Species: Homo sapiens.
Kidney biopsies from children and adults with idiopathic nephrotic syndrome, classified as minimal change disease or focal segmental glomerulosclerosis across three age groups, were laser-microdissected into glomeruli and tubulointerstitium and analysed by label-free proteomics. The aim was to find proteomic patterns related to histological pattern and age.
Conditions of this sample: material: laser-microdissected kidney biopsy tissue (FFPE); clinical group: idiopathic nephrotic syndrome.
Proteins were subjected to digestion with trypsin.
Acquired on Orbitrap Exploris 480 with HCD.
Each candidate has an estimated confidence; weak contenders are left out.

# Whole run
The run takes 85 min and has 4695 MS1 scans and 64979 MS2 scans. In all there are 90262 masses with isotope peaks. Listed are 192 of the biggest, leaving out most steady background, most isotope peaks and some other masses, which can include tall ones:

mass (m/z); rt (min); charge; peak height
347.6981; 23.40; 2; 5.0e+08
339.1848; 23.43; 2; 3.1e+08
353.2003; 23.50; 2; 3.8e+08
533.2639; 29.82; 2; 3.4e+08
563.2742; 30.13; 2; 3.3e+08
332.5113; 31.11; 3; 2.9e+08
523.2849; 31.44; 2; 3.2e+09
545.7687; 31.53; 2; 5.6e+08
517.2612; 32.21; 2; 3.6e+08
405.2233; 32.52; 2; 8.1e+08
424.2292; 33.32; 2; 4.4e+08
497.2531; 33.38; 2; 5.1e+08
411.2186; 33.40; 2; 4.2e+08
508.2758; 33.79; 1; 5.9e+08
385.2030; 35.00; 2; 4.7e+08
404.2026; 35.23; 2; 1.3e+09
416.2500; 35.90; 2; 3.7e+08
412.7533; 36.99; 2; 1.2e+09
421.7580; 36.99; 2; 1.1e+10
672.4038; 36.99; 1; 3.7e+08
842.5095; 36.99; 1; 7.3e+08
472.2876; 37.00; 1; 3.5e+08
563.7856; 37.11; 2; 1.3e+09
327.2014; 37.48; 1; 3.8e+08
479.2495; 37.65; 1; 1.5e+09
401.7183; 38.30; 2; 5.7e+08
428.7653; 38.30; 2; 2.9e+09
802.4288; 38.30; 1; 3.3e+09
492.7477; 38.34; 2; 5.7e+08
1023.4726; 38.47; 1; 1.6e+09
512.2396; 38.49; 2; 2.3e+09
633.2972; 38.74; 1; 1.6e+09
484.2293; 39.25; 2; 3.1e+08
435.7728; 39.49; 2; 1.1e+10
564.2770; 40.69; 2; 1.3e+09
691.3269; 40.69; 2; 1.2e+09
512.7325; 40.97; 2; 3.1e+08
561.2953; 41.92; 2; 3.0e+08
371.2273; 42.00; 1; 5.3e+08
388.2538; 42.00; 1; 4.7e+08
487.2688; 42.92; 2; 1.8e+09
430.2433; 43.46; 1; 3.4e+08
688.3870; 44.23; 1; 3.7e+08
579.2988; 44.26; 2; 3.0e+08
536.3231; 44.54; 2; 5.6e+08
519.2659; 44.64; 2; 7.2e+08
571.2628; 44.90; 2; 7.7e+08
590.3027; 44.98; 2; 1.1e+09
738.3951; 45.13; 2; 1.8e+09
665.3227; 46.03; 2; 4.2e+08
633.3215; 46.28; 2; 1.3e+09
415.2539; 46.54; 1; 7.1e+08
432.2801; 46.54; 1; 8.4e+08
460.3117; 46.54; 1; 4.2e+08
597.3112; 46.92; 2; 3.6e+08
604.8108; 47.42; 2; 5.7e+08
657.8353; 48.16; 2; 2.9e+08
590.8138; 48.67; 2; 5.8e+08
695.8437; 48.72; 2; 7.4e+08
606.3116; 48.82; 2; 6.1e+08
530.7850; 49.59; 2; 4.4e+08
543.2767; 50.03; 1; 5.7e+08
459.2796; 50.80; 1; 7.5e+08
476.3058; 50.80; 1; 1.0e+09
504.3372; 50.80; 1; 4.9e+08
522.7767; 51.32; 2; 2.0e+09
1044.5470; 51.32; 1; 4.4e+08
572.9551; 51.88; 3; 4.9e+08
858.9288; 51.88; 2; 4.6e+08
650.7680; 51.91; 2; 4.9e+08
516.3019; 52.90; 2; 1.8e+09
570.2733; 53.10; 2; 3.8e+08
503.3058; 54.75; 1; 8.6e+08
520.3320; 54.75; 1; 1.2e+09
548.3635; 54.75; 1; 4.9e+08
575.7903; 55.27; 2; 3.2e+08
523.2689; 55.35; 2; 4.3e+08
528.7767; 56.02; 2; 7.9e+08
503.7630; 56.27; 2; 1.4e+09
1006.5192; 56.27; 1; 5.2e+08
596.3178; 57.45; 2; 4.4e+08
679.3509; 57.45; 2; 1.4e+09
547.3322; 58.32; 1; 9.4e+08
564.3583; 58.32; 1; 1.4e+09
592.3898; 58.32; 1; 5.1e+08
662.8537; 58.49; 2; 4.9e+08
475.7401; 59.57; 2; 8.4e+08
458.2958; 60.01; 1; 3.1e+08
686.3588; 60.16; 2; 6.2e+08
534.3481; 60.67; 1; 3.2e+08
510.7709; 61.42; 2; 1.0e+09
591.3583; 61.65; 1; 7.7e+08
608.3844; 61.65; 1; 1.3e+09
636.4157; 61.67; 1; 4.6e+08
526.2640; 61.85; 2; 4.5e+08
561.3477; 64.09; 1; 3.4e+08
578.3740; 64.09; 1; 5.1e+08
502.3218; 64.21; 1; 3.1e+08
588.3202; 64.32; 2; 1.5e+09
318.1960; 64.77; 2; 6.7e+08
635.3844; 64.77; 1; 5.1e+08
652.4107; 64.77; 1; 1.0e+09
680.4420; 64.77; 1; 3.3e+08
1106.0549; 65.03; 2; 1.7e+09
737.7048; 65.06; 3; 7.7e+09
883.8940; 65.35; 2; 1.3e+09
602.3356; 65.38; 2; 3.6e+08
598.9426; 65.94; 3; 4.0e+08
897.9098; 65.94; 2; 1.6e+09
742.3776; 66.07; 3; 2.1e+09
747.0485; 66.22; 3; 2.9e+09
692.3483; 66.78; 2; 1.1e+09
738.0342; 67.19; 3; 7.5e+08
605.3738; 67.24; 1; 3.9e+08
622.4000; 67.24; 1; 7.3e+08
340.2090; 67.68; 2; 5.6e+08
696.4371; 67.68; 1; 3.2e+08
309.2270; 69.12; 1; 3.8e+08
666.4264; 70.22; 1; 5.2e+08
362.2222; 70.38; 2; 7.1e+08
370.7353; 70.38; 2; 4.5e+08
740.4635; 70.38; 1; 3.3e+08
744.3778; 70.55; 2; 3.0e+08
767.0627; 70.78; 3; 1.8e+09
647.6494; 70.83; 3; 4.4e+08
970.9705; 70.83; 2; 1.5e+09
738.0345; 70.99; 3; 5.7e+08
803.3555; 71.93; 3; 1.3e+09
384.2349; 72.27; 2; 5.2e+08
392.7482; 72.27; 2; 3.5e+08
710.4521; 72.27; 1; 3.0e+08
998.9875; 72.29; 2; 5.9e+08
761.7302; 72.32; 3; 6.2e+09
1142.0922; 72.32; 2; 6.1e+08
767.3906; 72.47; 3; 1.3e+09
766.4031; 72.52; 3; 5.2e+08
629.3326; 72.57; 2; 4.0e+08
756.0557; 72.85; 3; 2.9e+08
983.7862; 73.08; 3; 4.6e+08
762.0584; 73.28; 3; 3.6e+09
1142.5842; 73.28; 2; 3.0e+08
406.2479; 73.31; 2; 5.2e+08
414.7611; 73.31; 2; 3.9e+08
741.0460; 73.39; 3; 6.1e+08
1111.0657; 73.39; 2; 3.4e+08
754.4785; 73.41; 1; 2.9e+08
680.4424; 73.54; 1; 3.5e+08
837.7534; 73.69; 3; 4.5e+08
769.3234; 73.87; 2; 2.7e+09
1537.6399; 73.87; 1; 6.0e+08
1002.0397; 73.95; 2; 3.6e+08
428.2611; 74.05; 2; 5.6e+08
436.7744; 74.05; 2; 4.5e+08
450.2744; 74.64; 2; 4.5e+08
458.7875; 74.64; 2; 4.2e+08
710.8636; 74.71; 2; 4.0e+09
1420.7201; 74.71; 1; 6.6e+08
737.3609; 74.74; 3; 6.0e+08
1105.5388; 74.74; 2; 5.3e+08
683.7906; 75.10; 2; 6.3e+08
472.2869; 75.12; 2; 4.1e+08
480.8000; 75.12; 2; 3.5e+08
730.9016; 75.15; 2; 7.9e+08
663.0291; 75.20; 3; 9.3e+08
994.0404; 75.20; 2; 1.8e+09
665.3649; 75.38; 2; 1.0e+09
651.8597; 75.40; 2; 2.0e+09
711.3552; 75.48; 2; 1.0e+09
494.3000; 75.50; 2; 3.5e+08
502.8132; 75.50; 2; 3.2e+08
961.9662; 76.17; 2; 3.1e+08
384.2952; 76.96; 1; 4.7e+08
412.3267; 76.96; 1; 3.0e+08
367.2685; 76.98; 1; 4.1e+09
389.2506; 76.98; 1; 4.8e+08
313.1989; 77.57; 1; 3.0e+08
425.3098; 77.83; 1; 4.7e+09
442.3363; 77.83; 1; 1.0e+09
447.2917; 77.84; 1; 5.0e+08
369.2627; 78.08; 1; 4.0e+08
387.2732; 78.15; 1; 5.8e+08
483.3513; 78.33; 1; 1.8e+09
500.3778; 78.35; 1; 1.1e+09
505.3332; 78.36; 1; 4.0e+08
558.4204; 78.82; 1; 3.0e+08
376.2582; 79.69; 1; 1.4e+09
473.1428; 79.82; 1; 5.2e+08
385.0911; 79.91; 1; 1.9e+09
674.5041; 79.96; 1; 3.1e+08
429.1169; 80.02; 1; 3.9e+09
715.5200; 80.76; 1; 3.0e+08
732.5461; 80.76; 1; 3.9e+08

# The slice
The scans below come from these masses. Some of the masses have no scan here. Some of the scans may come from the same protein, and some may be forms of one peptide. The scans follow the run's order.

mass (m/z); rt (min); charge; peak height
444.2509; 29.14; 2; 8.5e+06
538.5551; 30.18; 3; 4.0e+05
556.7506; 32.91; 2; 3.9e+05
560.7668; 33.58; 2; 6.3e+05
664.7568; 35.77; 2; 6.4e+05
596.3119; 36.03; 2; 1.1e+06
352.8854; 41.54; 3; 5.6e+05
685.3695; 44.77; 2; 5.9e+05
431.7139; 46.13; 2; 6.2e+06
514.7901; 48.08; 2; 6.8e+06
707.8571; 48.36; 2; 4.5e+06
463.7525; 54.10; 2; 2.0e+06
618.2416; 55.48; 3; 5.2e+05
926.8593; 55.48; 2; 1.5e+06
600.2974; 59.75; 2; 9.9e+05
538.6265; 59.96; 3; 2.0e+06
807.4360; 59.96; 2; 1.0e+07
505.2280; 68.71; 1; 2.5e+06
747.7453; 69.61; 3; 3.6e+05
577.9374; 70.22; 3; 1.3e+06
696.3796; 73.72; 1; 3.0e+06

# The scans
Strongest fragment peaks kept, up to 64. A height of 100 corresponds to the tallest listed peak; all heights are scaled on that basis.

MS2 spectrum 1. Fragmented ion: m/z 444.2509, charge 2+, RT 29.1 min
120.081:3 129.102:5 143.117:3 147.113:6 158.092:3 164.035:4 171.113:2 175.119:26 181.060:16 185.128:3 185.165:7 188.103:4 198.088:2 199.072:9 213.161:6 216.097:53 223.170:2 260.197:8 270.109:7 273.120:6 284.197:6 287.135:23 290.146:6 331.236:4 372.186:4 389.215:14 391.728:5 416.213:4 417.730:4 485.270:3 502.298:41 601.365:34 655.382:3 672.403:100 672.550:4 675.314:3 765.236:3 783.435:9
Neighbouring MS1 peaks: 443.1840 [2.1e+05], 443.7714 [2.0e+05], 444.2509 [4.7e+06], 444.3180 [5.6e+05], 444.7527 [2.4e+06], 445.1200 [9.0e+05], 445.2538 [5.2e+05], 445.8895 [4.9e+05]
Peak annotations:
internal-AV-CO	143.117
y1-NH3	158.092
internal-AV	171.113
y1	175.119
internal-VL-CO	185.165
a2	188.103
b2-H2O	198.088
b2-NH3	199.072
internal-VL	213.161
b2	216.097
b3-NH3	270.109
y2-NH3	273.120
internal-AVL	284.197
b3	287.135
y2	290.146
y3-NH3	372.186
y3	389.215
y7-H2O++	391.728
y4-NH3	485.270
y4	502.298
y5	601.365
y6-NH3	655.382
y6	672.403
y7-NH3	783.435
Ranked matches: {"SQAVLVDR": "99%"}

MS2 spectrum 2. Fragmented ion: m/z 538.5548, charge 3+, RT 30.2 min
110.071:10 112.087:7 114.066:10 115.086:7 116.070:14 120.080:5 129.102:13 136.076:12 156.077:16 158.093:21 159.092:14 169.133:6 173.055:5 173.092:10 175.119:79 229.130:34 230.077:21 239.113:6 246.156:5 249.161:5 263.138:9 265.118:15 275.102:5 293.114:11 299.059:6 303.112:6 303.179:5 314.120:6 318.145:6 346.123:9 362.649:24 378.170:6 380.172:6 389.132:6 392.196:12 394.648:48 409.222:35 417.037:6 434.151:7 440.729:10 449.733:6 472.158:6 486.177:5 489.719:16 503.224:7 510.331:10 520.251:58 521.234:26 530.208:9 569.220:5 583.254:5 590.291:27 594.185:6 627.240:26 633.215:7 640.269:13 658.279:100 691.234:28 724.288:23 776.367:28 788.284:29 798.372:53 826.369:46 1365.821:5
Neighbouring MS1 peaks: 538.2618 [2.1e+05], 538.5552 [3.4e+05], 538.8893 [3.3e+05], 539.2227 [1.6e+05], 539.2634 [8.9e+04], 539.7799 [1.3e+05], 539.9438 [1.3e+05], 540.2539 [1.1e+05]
Peak annotations:
H immonium	110.071
R-NH3 immonium	112.087
y1	156.077
y2-CH4SO	239.113
y2	303.112
y5-CH4SO++	314.120
y5++	346.123
y6-CH4SO++	362.649
b7++	378.170
internal-PC[Carbamidomethyl]M	389.132
y6++	394.648
y3	434.151
b5-H2O	583.254
y4	594.185
y5-CH4SO	627.240
internal-PPC[Carbamidomethyl]MM[Oxidation]	633.215
b6-H2O	640.269
b6	658.279
y5	691.234
y6-CH4SO	724.288
y6	788.284
a8	798.372
b8	826.369
Ranked matches: {"ERDEAGPAPPC[Carbamidomethyl]MM[Oxidation]H": "95%"}

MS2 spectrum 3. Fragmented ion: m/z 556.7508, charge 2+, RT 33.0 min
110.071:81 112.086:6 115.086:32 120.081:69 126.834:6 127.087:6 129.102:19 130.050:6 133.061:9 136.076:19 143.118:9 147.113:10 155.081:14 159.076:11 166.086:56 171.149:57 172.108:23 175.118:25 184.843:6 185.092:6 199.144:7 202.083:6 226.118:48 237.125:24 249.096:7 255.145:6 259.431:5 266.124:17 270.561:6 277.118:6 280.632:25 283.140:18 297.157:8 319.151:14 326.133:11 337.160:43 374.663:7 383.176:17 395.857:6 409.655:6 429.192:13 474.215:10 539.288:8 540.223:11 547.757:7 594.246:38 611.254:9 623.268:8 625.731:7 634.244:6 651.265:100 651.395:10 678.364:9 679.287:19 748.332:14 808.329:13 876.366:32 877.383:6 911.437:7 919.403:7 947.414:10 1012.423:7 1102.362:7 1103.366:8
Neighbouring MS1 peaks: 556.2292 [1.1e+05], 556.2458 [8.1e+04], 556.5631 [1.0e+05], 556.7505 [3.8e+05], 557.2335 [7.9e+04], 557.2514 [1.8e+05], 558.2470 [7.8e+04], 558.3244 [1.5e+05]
Peak annotations:
H immonium	110.071
F immonium	120.081
internal-GP-CO	127.087
internal-GP	155.081
y1	166.086
internal-PQ	226.118
y2	237.125
b2-NH3	249.096
b2	266.124
internal-GPQ	283.140
internal-QAP	297.157
b3-H2O	319.151
b6++	326.133
b3	337.160
b7++	374.663
b9++	474.215
internal-PC[Carbamidomethyl]GPQ	540.223
b5	594.246
a6	623.268
b6-NH3	634.244
b6	651.265
y6	679.287
b7	748.332
b8	876.366
b9	947.414
Ranked matches: {"HQAPC[Carbamidomethyl]GPQAF": "99%"}

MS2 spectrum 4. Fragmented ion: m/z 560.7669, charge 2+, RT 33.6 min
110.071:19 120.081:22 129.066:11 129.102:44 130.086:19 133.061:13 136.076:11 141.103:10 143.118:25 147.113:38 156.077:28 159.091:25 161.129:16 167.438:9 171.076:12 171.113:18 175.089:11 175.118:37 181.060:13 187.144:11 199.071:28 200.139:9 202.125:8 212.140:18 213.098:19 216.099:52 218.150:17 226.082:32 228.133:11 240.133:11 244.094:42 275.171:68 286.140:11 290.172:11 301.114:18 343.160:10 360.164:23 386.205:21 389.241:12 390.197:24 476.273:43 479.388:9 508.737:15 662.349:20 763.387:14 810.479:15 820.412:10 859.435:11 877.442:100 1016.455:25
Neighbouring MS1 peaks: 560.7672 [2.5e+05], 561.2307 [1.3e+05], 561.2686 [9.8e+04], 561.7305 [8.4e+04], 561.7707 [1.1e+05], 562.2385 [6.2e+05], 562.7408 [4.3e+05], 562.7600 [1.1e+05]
Peak annotations:
y1-H2O	129.102
y1-NH3	130.086
y1	147.113
W immonium	159.091
a2	216.099
b2-H2O	226.082
b2	244.094
y2	290.172
b3	301.114
y3	389.241
y4	476.273
y5	662.349
y6	763.387
y7	820.412
y8-H2O	859.435
y8	877.442
Ranked matches: {"NEGGTWSVE[Methyl]K": "90%"}

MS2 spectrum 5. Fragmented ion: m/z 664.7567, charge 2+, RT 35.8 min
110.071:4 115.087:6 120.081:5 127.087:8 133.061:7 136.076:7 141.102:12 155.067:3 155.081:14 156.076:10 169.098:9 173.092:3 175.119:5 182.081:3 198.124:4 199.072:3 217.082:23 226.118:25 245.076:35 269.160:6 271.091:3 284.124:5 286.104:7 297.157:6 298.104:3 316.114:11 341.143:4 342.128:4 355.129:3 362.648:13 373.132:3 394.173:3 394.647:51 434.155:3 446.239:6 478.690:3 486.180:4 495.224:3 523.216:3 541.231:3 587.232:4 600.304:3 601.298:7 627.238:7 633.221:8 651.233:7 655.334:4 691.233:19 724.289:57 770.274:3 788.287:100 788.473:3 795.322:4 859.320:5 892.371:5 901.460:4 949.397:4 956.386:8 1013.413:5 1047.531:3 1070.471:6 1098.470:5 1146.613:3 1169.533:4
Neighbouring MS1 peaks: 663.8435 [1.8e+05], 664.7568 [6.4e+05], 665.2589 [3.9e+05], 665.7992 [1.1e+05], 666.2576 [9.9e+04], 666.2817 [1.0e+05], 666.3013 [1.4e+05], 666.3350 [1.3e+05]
Peak annotations:
H immonium	110.071
internal-GP-CO	127.087
internal-PA-CO	141.102
internal-GP	155.081
y1	156.076
internal-PA	169.098
a2	217.082
internal-AGP	226.118
b2	245.076
internal-AGPA	297.157
b3-H2O	298.104
b3	316.114
b4-H2O	355.129
y6-CH4SO++	362.648
b4	373.132
y6++	394.647
y3	434.155
y8++	478.690
internal-PPC[Carbamidomethyl]M	486.180
b6-H2O	523.216
b6	541.231
y5-CH4SO	627.238
internal-PPC[Carbamidomethyl]MM[Oxidation]	633.221
y5	691.233
y6-CH4SO	724.289
y6	788.287
y7-CH4SO	795.322
y7	859.320
y9-CH4SO	949.397
y8	956.386
y9	1013.413
Ranked matches: {"DEAGPAPPC[Carbamidomethyl]MM[Oxidation]H": "50%", "DEAGPAPPC[Carbamidomethyl]M[Oxidation]MH": "50%"}
These differ only in where the modification sits.

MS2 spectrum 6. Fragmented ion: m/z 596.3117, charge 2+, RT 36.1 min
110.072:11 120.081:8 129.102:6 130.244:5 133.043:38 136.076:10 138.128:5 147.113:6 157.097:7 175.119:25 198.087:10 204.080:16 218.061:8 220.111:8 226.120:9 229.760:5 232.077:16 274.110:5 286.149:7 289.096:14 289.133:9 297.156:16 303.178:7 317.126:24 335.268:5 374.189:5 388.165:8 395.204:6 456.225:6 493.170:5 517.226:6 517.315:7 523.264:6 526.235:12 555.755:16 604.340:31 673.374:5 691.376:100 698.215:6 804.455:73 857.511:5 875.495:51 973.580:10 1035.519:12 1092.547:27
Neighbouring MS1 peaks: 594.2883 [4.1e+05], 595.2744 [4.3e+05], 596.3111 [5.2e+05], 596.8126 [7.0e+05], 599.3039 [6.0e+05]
Peak annotations:
a2	129.102
C(cam) immonium	133.043
b2	157.097
y1	175.119
internal-C[Carbamidomethyl]A-CO	204.080
internal-GC[Carbamidomethyl]	218.061
internal-C[Carbamidomethyl]A	232.077
y2-NH3	286.149
internal-GC[Carbamidomethyl]A	289.096
a3	289.133
y2	303.178
b3	317.126
b4	388.165
y4	517.315
y5	604.340
y6	691.376
y7	804.455
y8	875.495
y9	1035.519
y10	1092.547
Ranked matches: {"VGC[Carbamidomethyl]ALSSTIQR": "99%"}

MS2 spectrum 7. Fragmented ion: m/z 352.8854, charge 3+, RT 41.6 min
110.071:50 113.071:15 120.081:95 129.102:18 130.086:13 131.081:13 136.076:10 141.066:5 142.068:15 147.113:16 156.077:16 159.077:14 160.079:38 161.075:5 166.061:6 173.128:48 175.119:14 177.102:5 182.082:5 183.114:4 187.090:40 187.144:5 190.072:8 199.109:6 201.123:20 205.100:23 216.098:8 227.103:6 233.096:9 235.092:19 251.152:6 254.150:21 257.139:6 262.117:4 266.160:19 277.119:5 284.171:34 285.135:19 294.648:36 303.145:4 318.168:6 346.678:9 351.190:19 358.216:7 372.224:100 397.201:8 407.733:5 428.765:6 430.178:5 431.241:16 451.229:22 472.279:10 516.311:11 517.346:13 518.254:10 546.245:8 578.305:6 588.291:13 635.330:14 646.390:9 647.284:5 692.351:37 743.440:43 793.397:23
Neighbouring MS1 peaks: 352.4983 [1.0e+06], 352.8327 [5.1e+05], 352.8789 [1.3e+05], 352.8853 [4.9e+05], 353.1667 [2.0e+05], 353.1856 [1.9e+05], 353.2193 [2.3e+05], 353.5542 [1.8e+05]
Peak annotations:
a2	173.128
y1	175.119
b2-H2O	183.114
b2	201.123
y6++	372.224
y7++	428.765
y8++	472.279
y4	517.346
y5	646.390
y6	743.440
Ranked matches: {"ISLPESLK[Methyl]R": "85%", "anything else": "15%"}

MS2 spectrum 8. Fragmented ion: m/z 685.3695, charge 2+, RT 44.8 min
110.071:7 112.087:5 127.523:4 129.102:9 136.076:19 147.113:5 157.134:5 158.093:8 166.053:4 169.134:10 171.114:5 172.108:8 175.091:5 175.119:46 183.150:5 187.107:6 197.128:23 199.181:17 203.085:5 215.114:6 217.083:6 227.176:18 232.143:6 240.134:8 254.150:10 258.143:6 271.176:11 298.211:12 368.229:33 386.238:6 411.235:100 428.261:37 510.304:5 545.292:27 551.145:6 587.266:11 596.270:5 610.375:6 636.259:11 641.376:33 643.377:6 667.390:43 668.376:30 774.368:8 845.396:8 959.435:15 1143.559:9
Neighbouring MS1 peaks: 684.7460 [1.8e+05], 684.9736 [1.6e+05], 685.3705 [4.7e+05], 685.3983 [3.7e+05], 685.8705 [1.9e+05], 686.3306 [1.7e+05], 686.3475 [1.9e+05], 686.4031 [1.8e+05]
Peak annotations:
y1-H2O	129.102
y1	147.113
a2	199.181
b2	227.176
b3	298.211
y5	545.292
y7	774.368
y8	845.396
y9	959.435
y11	1143.559
Ranked matches: {"LIAINANDPE[Methyl]ASK": "85%", "anything else": "15%"}

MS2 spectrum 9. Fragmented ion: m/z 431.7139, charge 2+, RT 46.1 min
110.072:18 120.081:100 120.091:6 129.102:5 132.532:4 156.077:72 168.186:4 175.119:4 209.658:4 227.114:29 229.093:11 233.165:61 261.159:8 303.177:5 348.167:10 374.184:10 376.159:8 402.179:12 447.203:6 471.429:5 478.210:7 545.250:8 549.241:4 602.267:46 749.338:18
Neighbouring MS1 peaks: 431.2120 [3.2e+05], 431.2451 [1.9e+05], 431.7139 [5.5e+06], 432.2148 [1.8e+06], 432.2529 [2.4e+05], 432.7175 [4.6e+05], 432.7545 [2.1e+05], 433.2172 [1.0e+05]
Peak annotations:
H immonium	110.072
F immonium	120.081
y1	156.077
y2	227.114
internal-GGN	229.093
a2	233.165
b2	261.159
y3	374.184
internal-FGGN	376.159
y5	545.250
y6	602.267
y7	749.338
Ranked matches: {"LFGGNFAH": "99%"}

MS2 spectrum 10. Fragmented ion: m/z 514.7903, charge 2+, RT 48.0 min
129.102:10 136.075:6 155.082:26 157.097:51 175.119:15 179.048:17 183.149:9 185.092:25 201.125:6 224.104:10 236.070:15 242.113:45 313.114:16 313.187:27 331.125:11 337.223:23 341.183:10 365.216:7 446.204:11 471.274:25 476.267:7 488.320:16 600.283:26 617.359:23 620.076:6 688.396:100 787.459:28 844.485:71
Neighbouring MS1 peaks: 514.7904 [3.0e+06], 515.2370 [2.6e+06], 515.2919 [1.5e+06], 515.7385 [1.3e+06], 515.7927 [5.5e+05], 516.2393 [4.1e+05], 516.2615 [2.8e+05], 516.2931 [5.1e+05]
Peak annotations:
internal-PG	155.082
a2	157.097
y1	175.119
b2	185.092
b3-H2O	224.104
b3	242.113
a4	313.187
b4	341.183
y9++	471.274
y4	488.320
y5	617.359
y6	688.396
y7	787.459
y8	844.485
Ranked matches: {"SPGVAELSLR": "99%"}

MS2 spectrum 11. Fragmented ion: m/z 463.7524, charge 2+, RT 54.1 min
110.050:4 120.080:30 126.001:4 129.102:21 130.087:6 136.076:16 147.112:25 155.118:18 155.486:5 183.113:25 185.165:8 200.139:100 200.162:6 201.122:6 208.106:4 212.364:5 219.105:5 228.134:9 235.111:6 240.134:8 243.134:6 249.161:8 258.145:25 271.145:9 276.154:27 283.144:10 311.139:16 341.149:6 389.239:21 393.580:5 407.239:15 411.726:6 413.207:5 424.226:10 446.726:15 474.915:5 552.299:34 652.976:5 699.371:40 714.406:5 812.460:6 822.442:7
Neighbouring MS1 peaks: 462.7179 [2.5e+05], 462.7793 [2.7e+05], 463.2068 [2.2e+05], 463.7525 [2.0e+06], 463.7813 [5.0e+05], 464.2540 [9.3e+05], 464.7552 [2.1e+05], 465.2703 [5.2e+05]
Peak annotations:
F immonium	120.080
y1-H2O	129.102
y1-NH3	130.087
Y immonium	136.076
y1	147.112
a2	200.139
b2	228.134
internal-IE	243.134
y2-H2O	258.145
y2	276.154
internal-FY-CO	283.144
internal-FY	311.139
y3	389.239
internal-LFY	424.226
y4	552.299
y5	699.371
y6	812.460
Ranked matches: {"NLFYIEK": "99%"}

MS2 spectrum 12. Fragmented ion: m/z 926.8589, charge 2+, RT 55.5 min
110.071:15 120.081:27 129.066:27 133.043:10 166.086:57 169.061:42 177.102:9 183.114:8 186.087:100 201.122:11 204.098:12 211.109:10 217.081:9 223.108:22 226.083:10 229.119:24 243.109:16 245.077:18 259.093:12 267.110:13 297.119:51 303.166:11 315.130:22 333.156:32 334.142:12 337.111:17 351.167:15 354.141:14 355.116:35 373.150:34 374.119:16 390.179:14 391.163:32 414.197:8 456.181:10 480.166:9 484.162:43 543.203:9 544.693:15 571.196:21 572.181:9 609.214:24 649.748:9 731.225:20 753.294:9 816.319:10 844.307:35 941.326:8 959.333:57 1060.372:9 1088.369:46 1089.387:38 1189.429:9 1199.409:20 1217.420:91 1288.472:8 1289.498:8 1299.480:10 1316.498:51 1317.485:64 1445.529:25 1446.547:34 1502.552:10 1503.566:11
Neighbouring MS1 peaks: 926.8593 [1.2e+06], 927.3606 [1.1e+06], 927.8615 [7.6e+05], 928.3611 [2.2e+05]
Peak annotations:
H immonium	110.071
F immonium	120.081
C(cam) immonium	133.043
y1	166.086
internal-GQ	186.087
internal-LD-CO	201.122
internal-ES	217.081
y2	223.108
internal-LD	229.119
internal-GQG	243.109
internal-DE	245.077
internal-EE	259.093
internal-HE	267.110
internal-EGQ-H2O	297.119
internal-EGQ	315.130
y3-H2O	333.156
y3-NH3	334.142
b3-H2O	337.111
y3	351.167
internal-HES	354.141
b3	355.116
internal-DEE	374.119
y4-H2O	390.179
y4-NH3	391.163
internal-VEGQ	414.197
b8++	480.166
b4	484.162
b9++	544.693
b5	571.196
b10++	609.214
b11-H2O++	649.748
b6	731.225
b7	844.307
b8-H2O	941.326
b8	959.333
b9	1088.369
a10	1189.429
b10-H2O	1199.409
b10	1217.420
b11	1316.498
b12	1445.529
b13	1502.552
b13 isotope	1503.566
Ranked matches: {"GC[Carbamidomethyl]HESC[Carbamidomethyl]LDEEVEGQGF": "99%"}

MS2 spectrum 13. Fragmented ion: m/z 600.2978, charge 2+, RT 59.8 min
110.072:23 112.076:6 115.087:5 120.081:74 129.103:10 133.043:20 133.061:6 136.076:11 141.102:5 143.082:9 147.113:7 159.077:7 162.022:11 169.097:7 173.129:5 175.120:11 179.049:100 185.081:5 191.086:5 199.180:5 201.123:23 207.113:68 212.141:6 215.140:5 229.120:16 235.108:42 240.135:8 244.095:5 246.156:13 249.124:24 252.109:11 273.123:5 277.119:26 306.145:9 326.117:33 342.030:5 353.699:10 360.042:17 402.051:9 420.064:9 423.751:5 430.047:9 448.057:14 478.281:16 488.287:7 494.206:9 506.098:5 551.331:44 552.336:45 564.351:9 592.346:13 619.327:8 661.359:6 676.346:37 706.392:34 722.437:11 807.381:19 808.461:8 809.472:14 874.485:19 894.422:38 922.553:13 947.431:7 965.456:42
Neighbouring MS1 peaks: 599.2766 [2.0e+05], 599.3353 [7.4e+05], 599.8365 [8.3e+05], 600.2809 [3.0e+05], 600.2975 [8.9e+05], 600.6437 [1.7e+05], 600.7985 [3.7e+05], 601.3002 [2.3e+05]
Peak annotations:
H immonium	110.072
F immonium	120.081
C(cam) immonium	133.043
y1	179.049
a2	201.123
b2	229.120
y2	326.117
b6++	353.699
internal-LLHN	478.281
y4	494.206
a5	564.351
b5	592.346
b6	706.392
b8	874.485
Ranked matches: {"VELLHNPAFC[Carbamidomethyl]": "98%"}

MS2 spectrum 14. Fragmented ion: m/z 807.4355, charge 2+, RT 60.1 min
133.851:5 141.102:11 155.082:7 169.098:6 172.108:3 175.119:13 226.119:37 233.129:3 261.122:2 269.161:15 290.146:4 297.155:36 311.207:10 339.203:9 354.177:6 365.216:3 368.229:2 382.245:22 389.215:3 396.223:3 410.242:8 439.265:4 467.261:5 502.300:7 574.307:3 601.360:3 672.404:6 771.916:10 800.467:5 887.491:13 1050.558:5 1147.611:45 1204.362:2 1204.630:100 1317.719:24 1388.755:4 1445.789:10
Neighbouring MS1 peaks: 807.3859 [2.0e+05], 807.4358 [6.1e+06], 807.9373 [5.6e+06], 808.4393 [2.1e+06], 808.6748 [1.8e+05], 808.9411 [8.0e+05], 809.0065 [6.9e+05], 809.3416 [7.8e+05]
Relative to scan 1, the neutral mass is about 726.37 Da heavier. The peaks in common include scan 1's y1, y2, y3, y4, y5 and y6.
Peak annotations:
a2	141.102
internal-PG	155.082
b2	169.098
y1	175.119
b3	226.119
internal-PY-CO	233.129
internal-PY	261.122
a4	269.161
y2	290.146
b4	297.155
internal-PGAI	339.203
a5	382.245
y3	389.215
internal-PGAIG	396.223
b5	410.242
a6	439.265
b6	467.261
y4	502.300
y10++	574.307
y5	601.360
y6	672.404
y15++	771.916
y7	800.467
y8	887.491
y9	1050.558
y10	1147.611
y11	1204.630
y12	1317.719
y13	1388.755
y14	1445.789
Ranked matches: {"APGAIGPYSQAVLVDR": "99%"}

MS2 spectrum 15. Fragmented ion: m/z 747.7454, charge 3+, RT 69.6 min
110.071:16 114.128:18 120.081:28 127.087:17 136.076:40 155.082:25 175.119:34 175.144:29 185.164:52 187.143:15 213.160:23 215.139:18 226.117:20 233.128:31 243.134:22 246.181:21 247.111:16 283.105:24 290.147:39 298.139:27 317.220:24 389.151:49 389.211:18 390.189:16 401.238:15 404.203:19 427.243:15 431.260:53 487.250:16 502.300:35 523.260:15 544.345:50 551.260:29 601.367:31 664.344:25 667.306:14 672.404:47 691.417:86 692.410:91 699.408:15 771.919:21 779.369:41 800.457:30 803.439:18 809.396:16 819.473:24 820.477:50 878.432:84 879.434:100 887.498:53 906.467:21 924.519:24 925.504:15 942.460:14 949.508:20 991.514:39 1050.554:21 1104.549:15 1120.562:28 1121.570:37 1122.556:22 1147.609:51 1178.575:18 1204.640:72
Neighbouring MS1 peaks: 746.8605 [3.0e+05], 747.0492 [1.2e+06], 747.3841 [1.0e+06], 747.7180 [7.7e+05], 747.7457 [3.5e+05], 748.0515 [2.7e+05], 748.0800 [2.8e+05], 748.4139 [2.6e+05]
Against scan 14, the neutral mass is about 627.36 Da heavier. Recurring here: scan 14's y5, y6, y7, y8, y9, y10, y11 and y15++. Shifted by that mass: scan 14's b4 to 924.519 (b10 here).
Peak annotations:
Y immonium	136.076
y1	175.119
a2	185.164
b2	213.160
internal-APG	226.117
y2	290.147
y3	389.211
b4	401.238
b9++	427.243
y4	502.300
y5	601.367
y6	672.404
b7	699.408
y15++	771.919
y7	800.457
y8	887.498
b10	924.519
y9	1050.554
y10	1147.609
y11	1204.640
Ranked matches: {"VISTAK[Formyl]APGAIGPYSQAVLVDR": "85%", "anything else": "15%"}

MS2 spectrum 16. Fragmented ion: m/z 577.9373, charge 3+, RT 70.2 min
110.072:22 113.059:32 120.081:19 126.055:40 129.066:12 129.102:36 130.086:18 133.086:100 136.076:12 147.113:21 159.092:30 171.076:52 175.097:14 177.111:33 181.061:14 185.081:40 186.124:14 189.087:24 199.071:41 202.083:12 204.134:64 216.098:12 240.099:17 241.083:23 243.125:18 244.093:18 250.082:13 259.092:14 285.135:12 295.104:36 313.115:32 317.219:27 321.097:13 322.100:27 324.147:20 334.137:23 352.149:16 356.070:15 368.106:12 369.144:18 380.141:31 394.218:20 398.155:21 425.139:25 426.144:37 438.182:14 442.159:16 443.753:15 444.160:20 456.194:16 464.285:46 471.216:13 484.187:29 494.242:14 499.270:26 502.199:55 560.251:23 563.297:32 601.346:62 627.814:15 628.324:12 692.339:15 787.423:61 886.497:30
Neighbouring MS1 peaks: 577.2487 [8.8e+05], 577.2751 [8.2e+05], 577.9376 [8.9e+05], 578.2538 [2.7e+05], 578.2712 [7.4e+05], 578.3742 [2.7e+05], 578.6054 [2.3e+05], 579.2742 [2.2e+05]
Peak annotations:
H immonium	110.072
F immonium	120.081
y1-H2O	129.102
y1-NH3	130.086
y1	147.113
W immonium	159.092
y2-H2O	186.124
a2	189.087
b2-H2O	199.071
y2	204.134
b3-H2O	313.115
y3	317.219
y6++	394.218
b4-H2O	442.159
y7++	443.753
y4	464.285
internal-WHF	471.216
y8-NH3++	499.270
y9-H2O++	563.297
y5	601.346
y10-H2O++	627.814
y11-H2O++	692.339
y6	787.423
y7	886.497
Ranked matches: {"ESNEEEQVWHFLGK": "99%"}

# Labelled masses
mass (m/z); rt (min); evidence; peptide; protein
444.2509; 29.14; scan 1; SQAVLVDR; RIDA
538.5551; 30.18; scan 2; ERDEAGPAPPC[Carbamidomethyl]MM[Oxidation]H; TINAGL1
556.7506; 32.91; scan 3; HQAPC[Carbamidomethyl]GPQAF; GGT5
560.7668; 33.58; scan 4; NEGGTWSVE[Methyl]K; SELENBP1
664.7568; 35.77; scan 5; DEAGPAPPC[Carbamidomethyl]MM[Oxidation]H (site uncertain); TINAGL1
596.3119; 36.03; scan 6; VGC[Carbamidomethyl]ALSSTIQR; SELENBP1
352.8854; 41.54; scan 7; ISLPESLK[Methyl]R; C3
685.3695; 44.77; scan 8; LIAINANDPE[Methyl]ASK; PPA2
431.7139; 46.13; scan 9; LFGGNFAH; TPP1
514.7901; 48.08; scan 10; SPGVAELSLR; SLC22A2
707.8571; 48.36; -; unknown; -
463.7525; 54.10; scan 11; NLFYIEK; DSC1, a contaminant
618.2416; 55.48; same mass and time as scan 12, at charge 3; GC[Carbamidomethyl]HESC[Carbamidomethyl]LDEEVEGQGF; TPP1
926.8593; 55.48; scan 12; GC[Carbamidomethyl]HESC[Carbamidomethyl]LDEEVEGQGF; TPP1
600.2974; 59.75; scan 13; VELLHNPAFC[Carbamidomethyl]; C3
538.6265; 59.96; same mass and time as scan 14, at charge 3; APGAIGPYSQAVLVDR; RIDA
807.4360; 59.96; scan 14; APGAIGPYSQAVLVDR; RIDA
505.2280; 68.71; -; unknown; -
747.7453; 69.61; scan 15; VISTAK[Formyl]APGAIGPYSQAVLVDR; RIDA
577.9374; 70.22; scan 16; ESNEEEQVWHFLGK; PPA2
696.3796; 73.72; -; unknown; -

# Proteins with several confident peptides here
- Scans 1, 14 and 15: 3 peptides of 2-iminobutanoate/2-iminopropanoate deaminase (RIDA, P52758). These scans cover residues 8-29 of its 137 residues.
- Scans 2 and 5: 2 peptides of Tubulointerstitial nephritis antigen-like (TINAGL1, Q9GZM7). These scans cover residues 299-312 of its 467 residues.
- Scans 4 and 6: 2 peptides of Methanethiol oxidase (SELENBP1, Q13228). These scans cover residues 266-276 and 280-289 of its 472 residues.
- Scans 7 and 13: 2 peptides of Complement C3 (C3, P01024). These scans cover residues 282-290 and 864-873 of its 1663 residues.
- Scans 8 and 16: 2 peptides of Inorganic pyrophosphatase 2, mitochondrial (PPA2, Q9H2U2). These scans cover residues 204-216 and 321-334 of its 334 residues.
- Scans 9 and 12: 2 peptides of Tripeptidyl-peptidase 1 (TPP1, O14773). These scans cover residues 246-253 and 521-536 of its 563 residues.